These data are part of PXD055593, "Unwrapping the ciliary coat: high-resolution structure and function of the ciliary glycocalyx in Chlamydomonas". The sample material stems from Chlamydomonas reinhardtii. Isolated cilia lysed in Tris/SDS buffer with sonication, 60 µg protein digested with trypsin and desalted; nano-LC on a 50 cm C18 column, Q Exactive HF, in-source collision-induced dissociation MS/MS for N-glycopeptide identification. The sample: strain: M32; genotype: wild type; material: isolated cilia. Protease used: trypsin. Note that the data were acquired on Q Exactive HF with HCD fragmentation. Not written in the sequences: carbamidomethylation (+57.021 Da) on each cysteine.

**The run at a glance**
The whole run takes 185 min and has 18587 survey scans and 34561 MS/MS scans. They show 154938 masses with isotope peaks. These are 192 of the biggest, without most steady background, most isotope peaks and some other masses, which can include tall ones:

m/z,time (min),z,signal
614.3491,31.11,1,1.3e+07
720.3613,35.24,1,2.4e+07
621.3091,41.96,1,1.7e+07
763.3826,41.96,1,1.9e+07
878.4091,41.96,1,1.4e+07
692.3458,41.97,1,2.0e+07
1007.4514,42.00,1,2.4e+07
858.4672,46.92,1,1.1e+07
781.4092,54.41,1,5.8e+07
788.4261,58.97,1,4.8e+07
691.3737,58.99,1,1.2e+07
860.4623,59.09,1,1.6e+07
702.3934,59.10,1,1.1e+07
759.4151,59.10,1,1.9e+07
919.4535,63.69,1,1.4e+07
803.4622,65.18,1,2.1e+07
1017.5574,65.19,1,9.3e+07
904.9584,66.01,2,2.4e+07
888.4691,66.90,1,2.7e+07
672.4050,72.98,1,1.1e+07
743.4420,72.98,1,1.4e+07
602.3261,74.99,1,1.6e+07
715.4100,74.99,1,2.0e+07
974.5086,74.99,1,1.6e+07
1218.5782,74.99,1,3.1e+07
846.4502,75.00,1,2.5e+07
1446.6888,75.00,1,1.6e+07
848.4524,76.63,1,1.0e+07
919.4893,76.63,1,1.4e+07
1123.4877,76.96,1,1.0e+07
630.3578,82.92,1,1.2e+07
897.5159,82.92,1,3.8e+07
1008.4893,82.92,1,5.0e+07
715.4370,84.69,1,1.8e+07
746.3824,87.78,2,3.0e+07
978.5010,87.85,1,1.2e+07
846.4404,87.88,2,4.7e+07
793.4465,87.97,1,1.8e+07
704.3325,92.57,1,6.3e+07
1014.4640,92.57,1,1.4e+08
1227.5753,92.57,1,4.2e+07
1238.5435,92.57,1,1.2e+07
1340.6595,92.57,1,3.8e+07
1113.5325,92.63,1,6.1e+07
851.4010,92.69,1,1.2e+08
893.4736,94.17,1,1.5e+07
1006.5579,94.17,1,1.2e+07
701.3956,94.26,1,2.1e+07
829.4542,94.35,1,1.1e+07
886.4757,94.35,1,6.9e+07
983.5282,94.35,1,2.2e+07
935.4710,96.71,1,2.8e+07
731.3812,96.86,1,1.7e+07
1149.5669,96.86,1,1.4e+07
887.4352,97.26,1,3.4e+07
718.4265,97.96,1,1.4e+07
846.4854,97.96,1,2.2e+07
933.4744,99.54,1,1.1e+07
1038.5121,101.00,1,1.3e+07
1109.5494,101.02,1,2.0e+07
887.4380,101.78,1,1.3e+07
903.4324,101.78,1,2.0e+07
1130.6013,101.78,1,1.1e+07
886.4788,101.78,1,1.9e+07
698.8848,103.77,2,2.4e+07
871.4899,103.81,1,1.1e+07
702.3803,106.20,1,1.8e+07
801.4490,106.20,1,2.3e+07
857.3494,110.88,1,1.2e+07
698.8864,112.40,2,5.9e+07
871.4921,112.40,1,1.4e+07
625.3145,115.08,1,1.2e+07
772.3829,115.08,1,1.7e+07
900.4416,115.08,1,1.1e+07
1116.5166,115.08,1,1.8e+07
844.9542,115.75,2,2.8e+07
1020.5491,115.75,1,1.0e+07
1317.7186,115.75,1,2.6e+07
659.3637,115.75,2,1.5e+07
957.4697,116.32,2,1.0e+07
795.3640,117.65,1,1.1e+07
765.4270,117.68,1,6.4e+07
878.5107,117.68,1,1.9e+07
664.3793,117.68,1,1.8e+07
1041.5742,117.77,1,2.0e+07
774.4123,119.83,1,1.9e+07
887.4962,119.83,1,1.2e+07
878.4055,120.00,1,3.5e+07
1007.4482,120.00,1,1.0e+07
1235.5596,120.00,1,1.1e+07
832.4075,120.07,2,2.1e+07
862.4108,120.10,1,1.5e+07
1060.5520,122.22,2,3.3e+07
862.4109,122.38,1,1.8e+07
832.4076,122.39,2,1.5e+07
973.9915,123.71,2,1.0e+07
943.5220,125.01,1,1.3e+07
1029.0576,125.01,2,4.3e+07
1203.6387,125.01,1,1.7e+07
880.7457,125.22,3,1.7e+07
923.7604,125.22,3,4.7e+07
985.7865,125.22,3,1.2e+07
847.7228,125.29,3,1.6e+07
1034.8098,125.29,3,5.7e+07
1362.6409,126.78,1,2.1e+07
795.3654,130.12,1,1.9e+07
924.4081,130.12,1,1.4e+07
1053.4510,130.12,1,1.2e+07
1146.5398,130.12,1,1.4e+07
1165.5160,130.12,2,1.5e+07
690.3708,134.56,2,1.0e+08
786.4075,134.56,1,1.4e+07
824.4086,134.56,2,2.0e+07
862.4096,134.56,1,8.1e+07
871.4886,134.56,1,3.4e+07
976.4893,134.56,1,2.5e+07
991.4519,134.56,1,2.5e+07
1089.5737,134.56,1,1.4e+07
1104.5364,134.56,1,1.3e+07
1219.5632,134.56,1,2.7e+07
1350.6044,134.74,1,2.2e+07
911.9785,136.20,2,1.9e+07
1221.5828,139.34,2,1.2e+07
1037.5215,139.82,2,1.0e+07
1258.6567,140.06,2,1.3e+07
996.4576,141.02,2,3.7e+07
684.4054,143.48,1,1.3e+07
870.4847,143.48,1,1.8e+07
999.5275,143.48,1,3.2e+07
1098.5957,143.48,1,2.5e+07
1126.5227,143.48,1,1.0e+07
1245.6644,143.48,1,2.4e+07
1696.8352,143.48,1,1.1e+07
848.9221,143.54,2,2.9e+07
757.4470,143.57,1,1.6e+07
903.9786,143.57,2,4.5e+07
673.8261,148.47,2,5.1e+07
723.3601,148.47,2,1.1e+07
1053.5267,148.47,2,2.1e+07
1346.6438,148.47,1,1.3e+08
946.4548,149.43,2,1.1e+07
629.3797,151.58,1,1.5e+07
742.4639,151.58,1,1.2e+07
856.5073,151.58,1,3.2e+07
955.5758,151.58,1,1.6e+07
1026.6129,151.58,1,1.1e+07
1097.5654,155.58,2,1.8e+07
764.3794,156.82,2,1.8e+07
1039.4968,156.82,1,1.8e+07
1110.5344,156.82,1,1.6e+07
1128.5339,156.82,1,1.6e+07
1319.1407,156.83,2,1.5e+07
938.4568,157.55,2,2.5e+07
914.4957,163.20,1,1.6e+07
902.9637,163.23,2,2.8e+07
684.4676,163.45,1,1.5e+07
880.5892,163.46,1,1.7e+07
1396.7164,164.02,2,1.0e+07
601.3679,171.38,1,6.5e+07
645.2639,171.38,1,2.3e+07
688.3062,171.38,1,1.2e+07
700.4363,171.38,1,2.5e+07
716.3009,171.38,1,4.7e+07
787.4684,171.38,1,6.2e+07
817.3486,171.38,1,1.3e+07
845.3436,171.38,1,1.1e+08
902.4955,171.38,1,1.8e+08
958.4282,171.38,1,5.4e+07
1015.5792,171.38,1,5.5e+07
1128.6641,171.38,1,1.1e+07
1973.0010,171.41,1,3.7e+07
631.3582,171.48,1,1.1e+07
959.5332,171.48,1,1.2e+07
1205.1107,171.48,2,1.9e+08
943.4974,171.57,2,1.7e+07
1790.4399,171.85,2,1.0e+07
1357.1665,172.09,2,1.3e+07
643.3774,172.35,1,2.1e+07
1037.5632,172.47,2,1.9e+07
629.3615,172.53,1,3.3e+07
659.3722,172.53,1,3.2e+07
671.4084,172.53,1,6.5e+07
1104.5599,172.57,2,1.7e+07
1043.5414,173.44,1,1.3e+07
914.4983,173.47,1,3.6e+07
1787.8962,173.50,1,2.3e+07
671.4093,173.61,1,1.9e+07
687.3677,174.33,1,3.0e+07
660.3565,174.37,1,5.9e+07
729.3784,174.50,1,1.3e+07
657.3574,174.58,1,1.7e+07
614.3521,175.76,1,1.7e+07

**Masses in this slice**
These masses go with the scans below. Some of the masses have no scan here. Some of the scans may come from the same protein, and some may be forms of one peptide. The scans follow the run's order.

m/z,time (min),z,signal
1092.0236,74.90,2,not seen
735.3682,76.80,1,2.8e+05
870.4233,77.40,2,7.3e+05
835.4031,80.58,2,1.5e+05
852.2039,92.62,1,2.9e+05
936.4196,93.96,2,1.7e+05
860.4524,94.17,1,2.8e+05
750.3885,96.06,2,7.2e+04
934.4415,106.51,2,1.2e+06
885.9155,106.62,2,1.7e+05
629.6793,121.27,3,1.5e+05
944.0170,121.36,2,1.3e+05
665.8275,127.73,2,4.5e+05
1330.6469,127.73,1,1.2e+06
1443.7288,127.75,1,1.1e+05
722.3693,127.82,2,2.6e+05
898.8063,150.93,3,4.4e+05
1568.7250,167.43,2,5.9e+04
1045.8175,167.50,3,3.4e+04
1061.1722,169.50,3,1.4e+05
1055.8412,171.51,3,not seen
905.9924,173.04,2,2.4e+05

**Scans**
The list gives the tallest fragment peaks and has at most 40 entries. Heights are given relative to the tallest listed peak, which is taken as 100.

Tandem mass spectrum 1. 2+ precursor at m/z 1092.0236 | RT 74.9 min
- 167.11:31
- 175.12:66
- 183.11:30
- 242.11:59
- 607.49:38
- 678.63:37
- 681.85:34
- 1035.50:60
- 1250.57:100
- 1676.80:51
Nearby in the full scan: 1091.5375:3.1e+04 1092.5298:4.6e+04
Peptide: ATSFVGAGQLSQSQSQSQSQR as its M+1 isotope 60%
Protein: Uncharacterized protein (CHLRE_06g308650v5, A0A2K3DRI4), if the peptide is right
Ion assignments: 175.12 is y1+, 1035.50 is y9+, 1250.57 is y11+, 1676.80 is y16+, 242.11 is b3-H2O+

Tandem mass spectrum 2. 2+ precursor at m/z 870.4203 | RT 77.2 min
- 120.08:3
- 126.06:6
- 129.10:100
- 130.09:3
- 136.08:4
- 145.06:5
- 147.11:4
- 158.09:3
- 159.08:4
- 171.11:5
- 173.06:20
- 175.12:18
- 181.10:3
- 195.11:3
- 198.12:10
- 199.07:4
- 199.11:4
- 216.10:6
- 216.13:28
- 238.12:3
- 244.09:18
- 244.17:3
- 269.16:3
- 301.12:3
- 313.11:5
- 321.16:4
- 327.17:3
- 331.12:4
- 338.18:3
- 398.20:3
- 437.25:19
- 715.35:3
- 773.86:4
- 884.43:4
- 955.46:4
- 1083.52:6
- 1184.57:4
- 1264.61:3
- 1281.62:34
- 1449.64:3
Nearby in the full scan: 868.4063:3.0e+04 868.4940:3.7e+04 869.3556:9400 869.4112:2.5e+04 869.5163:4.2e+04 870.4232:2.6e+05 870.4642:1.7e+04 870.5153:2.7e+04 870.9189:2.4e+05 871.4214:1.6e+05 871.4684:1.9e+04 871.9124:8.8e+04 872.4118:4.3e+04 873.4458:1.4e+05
Peptide: DGASKPTGAAFNADVYR 99%
Protein: Uncharacterized protein (CHLRE_08g367550v5, A0A2K3DGZ5)
Ion assignments: 175.12 is y1+, 338.18 is y2+, 437.25 is y3+, 884.43 is y7+, 955.46 is y8+, 1083.52 is y10+, 1184.57 is y11+, 1281.62 is y12+, 173.06 is b2+, 244.09 is b3+, 331.12 is b4+, 158.09 is y1-NH3+, 321.16 is y2-NH3+, 313.11 is b4-H2O+, 145.06 is a2+, 216.10 is a3+, 159.08 is AS internal, 171.11 is PT-CO internal, 181.10 is PT-H2O internal, 198.12 is SK-H2O internal, 199.11 is PT internal, 216.13 is SK internal, 301.12 is NAD internal, 327.17 is PTGA internal, 398.20 is PTGAA internal, 120.08 is Imm-F, 136.08 is Imm-Y

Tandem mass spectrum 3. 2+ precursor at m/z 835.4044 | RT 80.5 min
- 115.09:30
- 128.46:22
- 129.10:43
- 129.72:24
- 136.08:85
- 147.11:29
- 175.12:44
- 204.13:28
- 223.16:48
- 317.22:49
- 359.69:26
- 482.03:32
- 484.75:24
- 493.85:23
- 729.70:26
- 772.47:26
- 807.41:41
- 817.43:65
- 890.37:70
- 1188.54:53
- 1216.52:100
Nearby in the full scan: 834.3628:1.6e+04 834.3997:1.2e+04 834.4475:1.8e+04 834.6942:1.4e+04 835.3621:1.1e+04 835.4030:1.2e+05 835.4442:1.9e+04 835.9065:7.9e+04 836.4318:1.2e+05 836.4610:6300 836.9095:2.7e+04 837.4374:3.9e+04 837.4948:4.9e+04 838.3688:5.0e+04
Peptide: YGGDERPDTPQHIGK 90%
Protein: Uncharacterized protein (CHLRE_08g367550v5, A0A2K3DGZ5)
Ion assignments: 147.11 is y1+, 204.13 is y2+, 317.22 is y3+, 890.37 is b8+, 1216.52 is b11+, 129.10 is y1-H2O+, 136.08 is Imm-Y

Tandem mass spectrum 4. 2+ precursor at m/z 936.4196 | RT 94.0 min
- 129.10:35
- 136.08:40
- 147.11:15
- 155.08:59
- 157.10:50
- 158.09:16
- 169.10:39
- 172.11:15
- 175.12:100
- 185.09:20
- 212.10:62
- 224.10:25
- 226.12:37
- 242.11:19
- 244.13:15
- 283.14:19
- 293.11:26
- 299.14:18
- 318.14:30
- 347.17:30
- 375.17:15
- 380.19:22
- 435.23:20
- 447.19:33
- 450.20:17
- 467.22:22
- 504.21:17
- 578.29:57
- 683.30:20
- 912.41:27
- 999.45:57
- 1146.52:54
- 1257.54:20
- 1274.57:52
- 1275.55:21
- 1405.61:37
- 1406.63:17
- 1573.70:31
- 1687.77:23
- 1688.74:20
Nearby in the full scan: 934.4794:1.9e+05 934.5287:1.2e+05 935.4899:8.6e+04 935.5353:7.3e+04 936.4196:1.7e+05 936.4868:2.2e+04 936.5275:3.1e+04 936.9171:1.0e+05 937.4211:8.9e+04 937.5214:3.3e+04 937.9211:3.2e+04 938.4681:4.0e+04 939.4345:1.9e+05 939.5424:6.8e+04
Peptide: SPGGPAMQFSGTASEYER 99%
Protein: Uncharacterized protein (CHLRE_16g654800v5, A0A2K3CT47)
Ion assignments: 175.12 is y1+, 683.30 is y5+, 912.41 is y8+, 999.45 is y9+, 1146.52 is y10+, 1274.57 is y11+, 1573.70 is y14+, 1687.77 is y16+, 185.09 is b2+, 242.11 is b3+, 299.14 is b4+, 467.22 is b6+, 1405.61 is b15+, 158.09 is y1-NH3+, 450.20 is y3-NH3+, 1257.54 is y11-NH3+, 224.10 is b3-H2O+, 157.10 is a2+, 155.08 is PG internal, 169.10 is PA internal, 212.10 is PGG internal, 226.12 is GPA internal, 283.14 is GGPA internal, 293.11 is EY internal, 380.19 is PGGPA internal, 136.08 is Imm-Y

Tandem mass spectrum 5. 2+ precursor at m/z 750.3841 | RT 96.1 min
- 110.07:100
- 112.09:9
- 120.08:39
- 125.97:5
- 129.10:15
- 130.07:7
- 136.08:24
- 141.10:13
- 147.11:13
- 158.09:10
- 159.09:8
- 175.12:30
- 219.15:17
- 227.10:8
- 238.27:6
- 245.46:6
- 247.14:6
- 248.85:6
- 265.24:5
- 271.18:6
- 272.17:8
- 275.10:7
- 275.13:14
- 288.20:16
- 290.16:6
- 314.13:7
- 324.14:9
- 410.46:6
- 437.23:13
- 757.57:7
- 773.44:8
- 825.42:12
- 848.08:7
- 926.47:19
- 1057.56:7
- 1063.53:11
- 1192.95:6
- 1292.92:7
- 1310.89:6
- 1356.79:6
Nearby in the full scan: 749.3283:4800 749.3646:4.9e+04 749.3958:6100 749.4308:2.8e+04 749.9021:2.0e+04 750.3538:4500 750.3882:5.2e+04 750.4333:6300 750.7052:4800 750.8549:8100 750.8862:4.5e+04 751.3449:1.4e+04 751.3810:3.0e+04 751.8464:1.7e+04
Peptide: IWHHTFFNELR 99%
Protein: Actin (P53498)
Ion assignments: 175.12 is y1+, 288.20 is y2+, 825.42 is y6+, 926.47 is y7+, 1063.53 is y8+, 437.23 is b3+, 158.09 is y1-NH3+, 271.18 is y2-NH3+, 272.17 is a2+, 275.13 is HH internal, 324.14 is WH internal, 110.07 is Imm-H, 112.09 is Imm-R-NH3, 120.08 is Imm-F, 159.09 is Imm-W

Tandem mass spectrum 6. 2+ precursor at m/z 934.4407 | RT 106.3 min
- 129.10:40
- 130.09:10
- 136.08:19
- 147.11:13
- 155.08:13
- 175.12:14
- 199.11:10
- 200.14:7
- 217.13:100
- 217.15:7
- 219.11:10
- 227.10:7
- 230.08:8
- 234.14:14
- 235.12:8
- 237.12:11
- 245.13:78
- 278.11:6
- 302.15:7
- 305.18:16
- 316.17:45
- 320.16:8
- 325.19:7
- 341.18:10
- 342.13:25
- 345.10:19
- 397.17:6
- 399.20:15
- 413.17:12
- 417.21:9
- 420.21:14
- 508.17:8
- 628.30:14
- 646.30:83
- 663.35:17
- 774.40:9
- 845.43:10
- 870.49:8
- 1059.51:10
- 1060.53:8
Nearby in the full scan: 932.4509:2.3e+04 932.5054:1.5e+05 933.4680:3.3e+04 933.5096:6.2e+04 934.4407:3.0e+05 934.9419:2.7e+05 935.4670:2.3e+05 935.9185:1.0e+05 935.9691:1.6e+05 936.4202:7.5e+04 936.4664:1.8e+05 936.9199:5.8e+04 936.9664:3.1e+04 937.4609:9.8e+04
Peptide: PFATYNDDVAKPEDASK 99%
Protein: Uncharacterized protein (CHLRE_08g367550v5, A0A2K3DGZ5)
Ion assignments: 147.11 is y1+, 234.14 is y2+, 305.18 is y3+, 420.21 is y4+, 646.30 is y6+, 774.40 is y7+, 845.43 is y8+, 245.13 is b2+, 316.17 is b3+, 417.21 is b4+, 129.10 is y1-H2O+, 130.09 is y1-NH3+, 628.30 is y6-H2O+, 399.20 is b4-H2O+, 217.13 is a2+, 199.11 is PE-CO internal, 200.14 is AK internal, 219.11 is FA internal, 227.10 is PE internal, 230.08 is ND internal, 278.11 is YN internal, 302.15 is FAT-H2O internal, 320.16 is FAT internal, 342.13 is PED internal, 345.10 is NDD internal, 413.17 is PEDA internal, 508.17 is YNDD internal, 136.08 is Imm-Y

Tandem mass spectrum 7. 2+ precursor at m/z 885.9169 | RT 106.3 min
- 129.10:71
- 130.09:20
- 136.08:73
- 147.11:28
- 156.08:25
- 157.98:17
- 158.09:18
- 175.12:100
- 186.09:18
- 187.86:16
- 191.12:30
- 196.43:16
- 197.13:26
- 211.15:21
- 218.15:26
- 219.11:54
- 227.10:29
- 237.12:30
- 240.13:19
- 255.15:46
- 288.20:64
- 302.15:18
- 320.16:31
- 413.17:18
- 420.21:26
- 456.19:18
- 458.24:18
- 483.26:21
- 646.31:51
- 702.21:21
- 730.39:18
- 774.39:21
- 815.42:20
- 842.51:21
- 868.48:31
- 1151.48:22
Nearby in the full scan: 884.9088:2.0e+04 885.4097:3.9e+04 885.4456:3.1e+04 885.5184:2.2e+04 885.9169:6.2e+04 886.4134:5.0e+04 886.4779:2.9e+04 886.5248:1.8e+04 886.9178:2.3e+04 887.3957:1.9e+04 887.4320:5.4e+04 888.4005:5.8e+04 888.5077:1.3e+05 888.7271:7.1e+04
Against scan 6, this peptide measures about 97.05 Da lighter. The peaks in common include scan 6's y1+, y4+, y6+ and y7+. Shifted by that mass: scan 6's b3+ to 219.11 (b2+ here), b4+ to 320.16 (b3+ here).
Peptide: FATYNDDVAKPEDASK 90%
Protein: Uncharacterized protein (CHLRE_08g367550v5, A0A2K3DGZ5)
Ion assignments: 147.11 is y1+, 420.21 is y4+, 646.31 is y6+, 774.39 is y7+, 219.11 is b2+, 320.16 is b3+, 129.10 is y1-H2O+, 130.09 is y1-NH3+, 302.15 is b3-H2O+, 191.12 is a2+, 413.17 is PEDA internal, 136.08 is Imm-Y

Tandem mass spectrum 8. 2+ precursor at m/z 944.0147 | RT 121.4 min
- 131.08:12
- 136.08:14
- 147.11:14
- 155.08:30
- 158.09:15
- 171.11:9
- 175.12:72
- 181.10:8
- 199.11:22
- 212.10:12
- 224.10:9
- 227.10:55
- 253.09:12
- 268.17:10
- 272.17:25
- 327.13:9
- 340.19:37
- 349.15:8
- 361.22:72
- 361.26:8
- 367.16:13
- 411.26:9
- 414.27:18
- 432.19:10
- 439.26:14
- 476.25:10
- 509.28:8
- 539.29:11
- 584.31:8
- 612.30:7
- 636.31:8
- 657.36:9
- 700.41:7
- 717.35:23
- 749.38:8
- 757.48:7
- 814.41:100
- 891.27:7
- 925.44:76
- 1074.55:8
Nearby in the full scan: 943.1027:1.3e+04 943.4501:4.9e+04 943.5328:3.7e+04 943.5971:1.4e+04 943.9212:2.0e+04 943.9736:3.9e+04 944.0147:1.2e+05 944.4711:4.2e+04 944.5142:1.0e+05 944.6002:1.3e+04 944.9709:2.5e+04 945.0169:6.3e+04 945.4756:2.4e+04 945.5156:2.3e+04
Peptide: PELVVFHDHIASQPGIK 99%
Protein: glutathione transferase (CHLRE_17g742300v5, A0A2K3CRU8)
Ion assignments: 147.11 is y1+, 414.27 is y4+, 700.41 is y7+, 227.10 is b2+, 340.19 is b3+, 439.26 is b4+, 1074.55 is b9+, 814.41 is b15++, 199.11 is a2+, 411.26 is a4+, 268.17 is PGI internal

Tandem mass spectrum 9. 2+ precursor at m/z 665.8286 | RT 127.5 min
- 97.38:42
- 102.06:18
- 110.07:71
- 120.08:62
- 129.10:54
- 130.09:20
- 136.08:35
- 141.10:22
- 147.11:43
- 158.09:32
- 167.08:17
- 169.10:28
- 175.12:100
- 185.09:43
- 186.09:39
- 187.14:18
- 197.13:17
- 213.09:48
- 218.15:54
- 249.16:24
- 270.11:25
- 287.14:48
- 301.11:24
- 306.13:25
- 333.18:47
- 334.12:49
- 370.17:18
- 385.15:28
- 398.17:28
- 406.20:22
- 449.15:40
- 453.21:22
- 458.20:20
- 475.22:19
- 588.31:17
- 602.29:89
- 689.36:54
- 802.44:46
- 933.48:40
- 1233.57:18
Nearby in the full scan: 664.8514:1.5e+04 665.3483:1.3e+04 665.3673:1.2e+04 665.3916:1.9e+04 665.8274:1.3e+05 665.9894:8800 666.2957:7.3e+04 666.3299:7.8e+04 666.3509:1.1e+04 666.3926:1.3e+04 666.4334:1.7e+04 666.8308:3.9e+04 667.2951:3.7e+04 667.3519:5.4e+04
Peptide: PDGQMITIGNER 99%
Protein: Actin (P53498)
Ion assignments: 175.12 is y1+, 475.22 is y4+, 588.31 is y5+, 689.36 is y6+, 802.44 is y7+, 933.48 is y8+, 1233.57 is y11+, 213.09 is b2+, 270.11 is b3+, 398.17 is b4+, 158.09 is y1-NH3+, 287.14 is y2-NH3+, 458.20 is y4-NH3+, 185.09 is a2+, 370.17 is a4+, 301.11 is DGQ internal, 102.06 is Imm-E

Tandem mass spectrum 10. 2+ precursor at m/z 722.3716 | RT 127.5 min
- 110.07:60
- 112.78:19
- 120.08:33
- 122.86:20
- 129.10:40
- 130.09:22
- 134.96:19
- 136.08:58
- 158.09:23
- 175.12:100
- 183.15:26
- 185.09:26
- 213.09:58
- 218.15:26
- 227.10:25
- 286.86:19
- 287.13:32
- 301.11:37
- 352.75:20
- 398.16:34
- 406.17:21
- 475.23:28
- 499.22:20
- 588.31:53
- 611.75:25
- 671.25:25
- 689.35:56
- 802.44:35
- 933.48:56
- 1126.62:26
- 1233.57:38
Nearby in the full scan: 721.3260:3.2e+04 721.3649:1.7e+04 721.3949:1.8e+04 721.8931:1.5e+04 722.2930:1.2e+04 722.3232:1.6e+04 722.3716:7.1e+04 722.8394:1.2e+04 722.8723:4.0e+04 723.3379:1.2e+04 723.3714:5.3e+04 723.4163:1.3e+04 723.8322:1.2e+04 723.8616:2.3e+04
Relative to scan 9, the neutral mass is about 113.09 Da heavier. Shared peaks include scan 9's y1+, y4+, y5+, y6+, y7+ and y8+.
Peptide: LPDGQMITIGNER 99%
Protein: Actin (P53498)
Ion assignments: 175.12 is y1+, 475.23 is y4+, 588.31 is y5+, 689.35 is y6+, 802.44 is y7+, 933.48 is y8+, 158.09 is y1-NH3+, 287.13 is y2-NH3+, 183.15 is a2+, 185.09 is PD-CO internal, 213.09 is PD internal, 301.11 is DGQ internal

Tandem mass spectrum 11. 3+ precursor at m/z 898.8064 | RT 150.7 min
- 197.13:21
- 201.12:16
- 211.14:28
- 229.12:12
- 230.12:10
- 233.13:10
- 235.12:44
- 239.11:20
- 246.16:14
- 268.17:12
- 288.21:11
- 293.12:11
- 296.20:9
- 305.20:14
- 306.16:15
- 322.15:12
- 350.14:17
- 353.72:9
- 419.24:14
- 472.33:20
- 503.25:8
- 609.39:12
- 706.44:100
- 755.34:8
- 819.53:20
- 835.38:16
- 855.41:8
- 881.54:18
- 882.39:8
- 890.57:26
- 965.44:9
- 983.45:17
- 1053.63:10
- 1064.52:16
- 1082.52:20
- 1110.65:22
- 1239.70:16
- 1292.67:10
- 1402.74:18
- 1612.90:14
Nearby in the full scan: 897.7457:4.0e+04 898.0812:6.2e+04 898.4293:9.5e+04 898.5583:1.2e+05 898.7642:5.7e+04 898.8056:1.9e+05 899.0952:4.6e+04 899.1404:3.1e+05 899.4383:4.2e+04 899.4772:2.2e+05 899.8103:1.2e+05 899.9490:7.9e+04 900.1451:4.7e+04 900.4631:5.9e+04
Peptide: LDSGDGVTHTVPIYEGYALPHAILR 99%
Protein: Actin (P53498)
Ion assignments: 288.21 is y2+, 472.33 is y4+, 609.39 is y5+, 305.20 is y5++, 706.44 is y6+, 353.72 is y6++, 819.53 is y7+, 890.57 is y8+, 1053.63 is y9+, 1110.65 is y10+, 1239.70 is y11+, 1402.74 is y12+, 1612.90 is y14+, 229.12 is b2+, 882.39 is b9+, 983.45 is b10+, 1082.52 is b11+, 1292.67 is b13+, 965.44 is b10-H2O+, 1064.52 is b11-H2O+, 201.12 is a2+, 197.13 is VP internal, 211.14 is PI internal, 235.12 is PH internal, 239.11 is TH internal, 293.12 is YE internal, 306.16 is PHA internal, 350.14 is YEG internal, 419.24 is ALPH internal, 503.25 is PIYE internal

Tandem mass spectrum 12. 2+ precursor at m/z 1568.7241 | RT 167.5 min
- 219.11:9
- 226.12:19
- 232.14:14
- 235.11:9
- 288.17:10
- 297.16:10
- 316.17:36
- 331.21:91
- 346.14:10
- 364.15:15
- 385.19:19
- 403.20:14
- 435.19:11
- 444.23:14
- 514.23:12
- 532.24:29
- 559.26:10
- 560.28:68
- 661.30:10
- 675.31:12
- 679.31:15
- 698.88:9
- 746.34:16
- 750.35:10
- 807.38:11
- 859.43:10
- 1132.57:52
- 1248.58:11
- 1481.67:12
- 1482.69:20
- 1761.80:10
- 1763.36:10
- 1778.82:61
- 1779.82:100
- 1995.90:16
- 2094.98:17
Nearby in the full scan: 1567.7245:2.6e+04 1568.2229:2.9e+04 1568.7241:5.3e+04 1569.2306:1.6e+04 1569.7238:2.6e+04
Peptide: GAPAFSEFAYVTDPAEAYDSSVLADNDVGR as its M+2 isotope 90%
Protein: Uncharacterized protein (CHLRE_06g308650v5, A0A2K3DRI4)
Ion assignments: 232.14 is y2+, 331.21 is y3+, 560.28 is y5+, 675.31 is y6+, 746.34 is y7+, 859.43 is y8+, 1132.57 is y11+, 1481.67 is y14+, 1778.82 is y17+, 226.12 is b3+, 297.16 is b4+, 444.23 is b5+, 807.38 is b8+, 1761.80 is y17-NH3+, 219.11 is AF internal, 235.11 is FS internal, 316.17 is PAF internal, 346.14 is FSE-H2O internal, 364.15 is FSE internal, 435.19 is AFSE internal, 532.24 is PAFSE internal, 679.31 is PAFSEF internal, 1482.69 is y14+ M+1, 1779.82 is y17+ M+1

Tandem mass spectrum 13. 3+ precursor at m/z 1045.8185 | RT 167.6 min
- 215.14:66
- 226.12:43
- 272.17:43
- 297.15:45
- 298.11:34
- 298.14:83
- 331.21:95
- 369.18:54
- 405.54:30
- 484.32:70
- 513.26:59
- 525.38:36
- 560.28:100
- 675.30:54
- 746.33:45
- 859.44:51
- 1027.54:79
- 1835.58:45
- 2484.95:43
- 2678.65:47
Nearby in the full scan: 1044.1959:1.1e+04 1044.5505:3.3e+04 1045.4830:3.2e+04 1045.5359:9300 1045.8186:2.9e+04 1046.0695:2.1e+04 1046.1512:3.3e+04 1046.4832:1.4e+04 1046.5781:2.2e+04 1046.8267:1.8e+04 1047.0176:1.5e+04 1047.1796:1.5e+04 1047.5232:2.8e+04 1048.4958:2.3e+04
Peptide: GAPAFSEFAYVTDPAEAYDSSVLADNDVGR as its M+1 isotope 60%
Protein: Uncharacterized protein (CHLRE_06g308650v5, A0A2K3DRI4), if the peptide is right
Ion assignments: 331.21 is y3+, 560.28 is y5+, 675.30 is y6+, 859.44 is y8+, 226.12 is b3+, 297.15 is b4+, 298.14 is PAE internal, 369.18 is PAEA internal

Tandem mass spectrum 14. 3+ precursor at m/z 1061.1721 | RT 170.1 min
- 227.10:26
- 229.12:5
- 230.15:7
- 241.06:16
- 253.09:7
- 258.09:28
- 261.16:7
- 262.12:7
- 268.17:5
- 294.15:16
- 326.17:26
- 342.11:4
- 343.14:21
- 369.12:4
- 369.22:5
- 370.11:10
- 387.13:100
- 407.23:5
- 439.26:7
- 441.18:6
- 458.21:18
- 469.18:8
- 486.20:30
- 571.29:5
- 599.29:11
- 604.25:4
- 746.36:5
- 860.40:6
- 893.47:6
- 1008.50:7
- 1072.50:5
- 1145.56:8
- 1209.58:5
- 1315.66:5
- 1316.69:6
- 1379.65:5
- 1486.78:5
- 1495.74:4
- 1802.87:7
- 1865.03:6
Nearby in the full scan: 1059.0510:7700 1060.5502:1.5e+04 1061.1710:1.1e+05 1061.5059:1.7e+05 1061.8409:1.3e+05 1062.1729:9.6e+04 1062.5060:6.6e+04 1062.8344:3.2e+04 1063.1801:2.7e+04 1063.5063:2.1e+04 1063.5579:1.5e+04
Peptide: CPEVLFNPNMIGMEAVGIHDTTFNSIM[Oxidation]K 90%
Protein: Actin (P53498)
Ion assignments: 294.15 is y2+, 407.23 is y3+, 1072.50 is y9+, 1379.65 is y12+, 258.09 is b2+, 387.13 is b3+, 486.20 is b4+, 599.29 is b5+, 746.36 is b6+, 860.40 is b7+, 230.15 is y2-CH4SO+, 1008.50 is y9-CH4SO+, 1145.56 is y10-CH4SO+, 1315.66 is y12-CH4SO+, 1802.87 is y17-CH4SO+, 369.12 is b3-H2O+, 458.21 is a4+, 571.29 is a5+, 227.10 is PE internal, 229.12 is EV internal, 253.09 is HD internal, 261.16 is LF internal, 262.12 is FN internal, 326.17 is PEV internal, 343.14 is PNM internal, 439.26 is PEVL internal

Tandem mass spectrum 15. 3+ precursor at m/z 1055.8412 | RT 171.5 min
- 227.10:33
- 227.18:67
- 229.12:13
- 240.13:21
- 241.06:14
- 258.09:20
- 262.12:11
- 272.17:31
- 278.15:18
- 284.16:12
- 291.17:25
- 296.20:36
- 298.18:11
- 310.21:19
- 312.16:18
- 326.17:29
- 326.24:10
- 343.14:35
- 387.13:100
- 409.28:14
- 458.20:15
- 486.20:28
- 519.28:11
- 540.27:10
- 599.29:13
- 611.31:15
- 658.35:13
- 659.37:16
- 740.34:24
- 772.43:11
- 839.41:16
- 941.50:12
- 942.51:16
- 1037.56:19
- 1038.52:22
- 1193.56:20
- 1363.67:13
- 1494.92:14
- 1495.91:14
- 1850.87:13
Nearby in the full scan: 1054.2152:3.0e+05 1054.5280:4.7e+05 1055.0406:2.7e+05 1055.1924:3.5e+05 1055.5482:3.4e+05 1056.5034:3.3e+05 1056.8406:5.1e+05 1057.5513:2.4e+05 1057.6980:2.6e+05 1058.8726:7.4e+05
Compared with scan 14, this peptide measures about 15.99 Da lighter. Recurring here: that scan's b2+, b3+, b4+ and b5+. Moved by the same mass: that scan's y2+ to 278.15, y12+ to 1363.67.
Peptide: CPEVLFNPNMIGMEAVGIHDTTFNSIMK 90%
Protein: Actin (P53498)
Ion assignments: 278.15 is y2+, 1193.56 is y10+, 1363.67 is y12+, 1850.87 is y17+, 258.09 is b2+, 387.13 is b3+, 486.20 is b4+, 599.29 is b5+, 458.20 is a4+, 326.17 is PEV internal, 343.14 is PNM internal

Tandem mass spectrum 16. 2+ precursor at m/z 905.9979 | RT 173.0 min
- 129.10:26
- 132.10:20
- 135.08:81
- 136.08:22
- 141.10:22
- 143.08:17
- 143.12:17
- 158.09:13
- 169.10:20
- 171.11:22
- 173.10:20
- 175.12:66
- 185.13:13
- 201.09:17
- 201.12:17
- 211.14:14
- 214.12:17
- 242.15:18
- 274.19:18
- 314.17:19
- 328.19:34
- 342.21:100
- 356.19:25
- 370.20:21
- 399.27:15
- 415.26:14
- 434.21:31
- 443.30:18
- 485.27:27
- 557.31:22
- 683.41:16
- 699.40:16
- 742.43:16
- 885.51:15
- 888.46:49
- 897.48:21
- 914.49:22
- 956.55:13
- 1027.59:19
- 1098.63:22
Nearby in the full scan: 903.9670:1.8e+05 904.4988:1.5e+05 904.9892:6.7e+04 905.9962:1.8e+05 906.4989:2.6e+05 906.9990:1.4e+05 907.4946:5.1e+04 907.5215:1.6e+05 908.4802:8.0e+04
Peptide: AAAADAELAAAAAALEAALR 90%
Protein: Uncharacterized protein (CHLRE_16g654800v5, A0A2K3CT47)
Ion assignments: 175.12 is y1+, 885.51 is y9+, 956.55 is y10+, 1027.59 is y11+, 1098.63 is y12+, 143.08 is b2+, 214.12 is b3+, 158.09 is y1-NH3+, 897.48 is parent-NH3++, 314.17 is AEL internal

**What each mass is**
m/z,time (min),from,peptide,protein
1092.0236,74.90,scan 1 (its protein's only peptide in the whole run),ATSFVGAGQLSQSQSQSQSQR as its M+1 isotope (uncertain),"Uncharacterized protein (A0A2K3DRI4), if the peptide is right (rests on one peptide)"
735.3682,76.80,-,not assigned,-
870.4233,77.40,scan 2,DGASKPTGAAFNADVYR,Uncharacterized protein (A0A2K3DGZ5)
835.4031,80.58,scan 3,YGGDERPDTPQHIGK,Uncharacterized protein (A0A2K3DGZ5)
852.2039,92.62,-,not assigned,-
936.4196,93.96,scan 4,SPGGPAMQFSGTASEYER,Uncharacterized protein (A0A2K3CT47)
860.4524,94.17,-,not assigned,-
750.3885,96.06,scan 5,IWHHTFFNELR,Actin (P53498)
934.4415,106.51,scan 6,PFATYNDDVAKPEDASK,Uncharacterized protein (A0A2K3DGZ5)
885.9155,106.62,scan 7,FATYNDDVAKPEDASK,Uncharacterized protein (A0A2K3DGZ5)
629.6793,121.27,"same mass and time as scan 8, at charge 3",PELVVFHDHIASQPGIK,glutathione transferase (A0A2K3CRU8)
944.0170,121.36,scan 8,PELVVFHDHIASQPGIK,glutathione transferase (A0A2K3CRU8)
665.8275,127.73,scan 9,PDGQMITIGNER,Actin (P53498)
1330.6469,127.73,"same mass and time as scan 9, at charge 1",PDGQMITIGNER,Actin (P53498)
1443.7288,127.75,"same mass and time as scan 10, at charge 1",LPDGQMITIGNER,Actin (P53498)
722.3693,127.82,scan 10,LPDGQMITIGNER,Actin (P53498)
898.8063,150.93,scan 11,LDSGDGVTHTVPIYEGYALPHAILR,Actin (P53498)
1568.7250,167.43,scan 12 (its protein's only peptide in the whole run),GAPAFSEFAYVTDPAEAYDSSVLADNDVGR as its M+2 isotope,Uncharacterized protein (A0A2K3DRI4) (rests on one peptide)
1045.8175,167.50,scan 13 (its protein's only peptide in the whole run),GAPAFSEFAYVTDPAEAYDSSVLADNDVGR as its M+1 isotope (uncertain),"Uncharacterized protein (A0A2K3DRI4), if the peptide is right (rests on one peptide)"
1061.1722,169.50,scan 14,CPEVLFNPNMIGMEAVGIHDTTFNSIM[Oxidation]K,Actin (P53498)
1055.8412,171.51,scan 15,CPEVLFNPNMIGMEAVGIHDTTFNSIMK,Actin (P53498)
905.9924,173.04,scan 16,AAAADAELAAAAAALEAALR,Uncharacterized protein (A0A2K3CT47)

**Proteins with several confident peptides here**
- Scans 2, 3, 6 and 7: 4 peptides of Uncharacterized protein (CHLRE_08g367550v5, A0A2K3DGZ5). These scans cover residues 30-44, 56-72 and 82-98 of its 127 residues.
- Scans 4 and 16: 2 peptides of Uncharacterized protein (CHLRE_16g654800v5, A0A2K3CT47). These scans cover residues 147-164 and 1761-1780 of its 3392 residues.
- Scans 5, 9, 10, 11, 14 and 15: 5 peptides of Actin (P53498). These scans cover residues 87-97, 155-179, 244-256 and 259-286 of its 377 residues.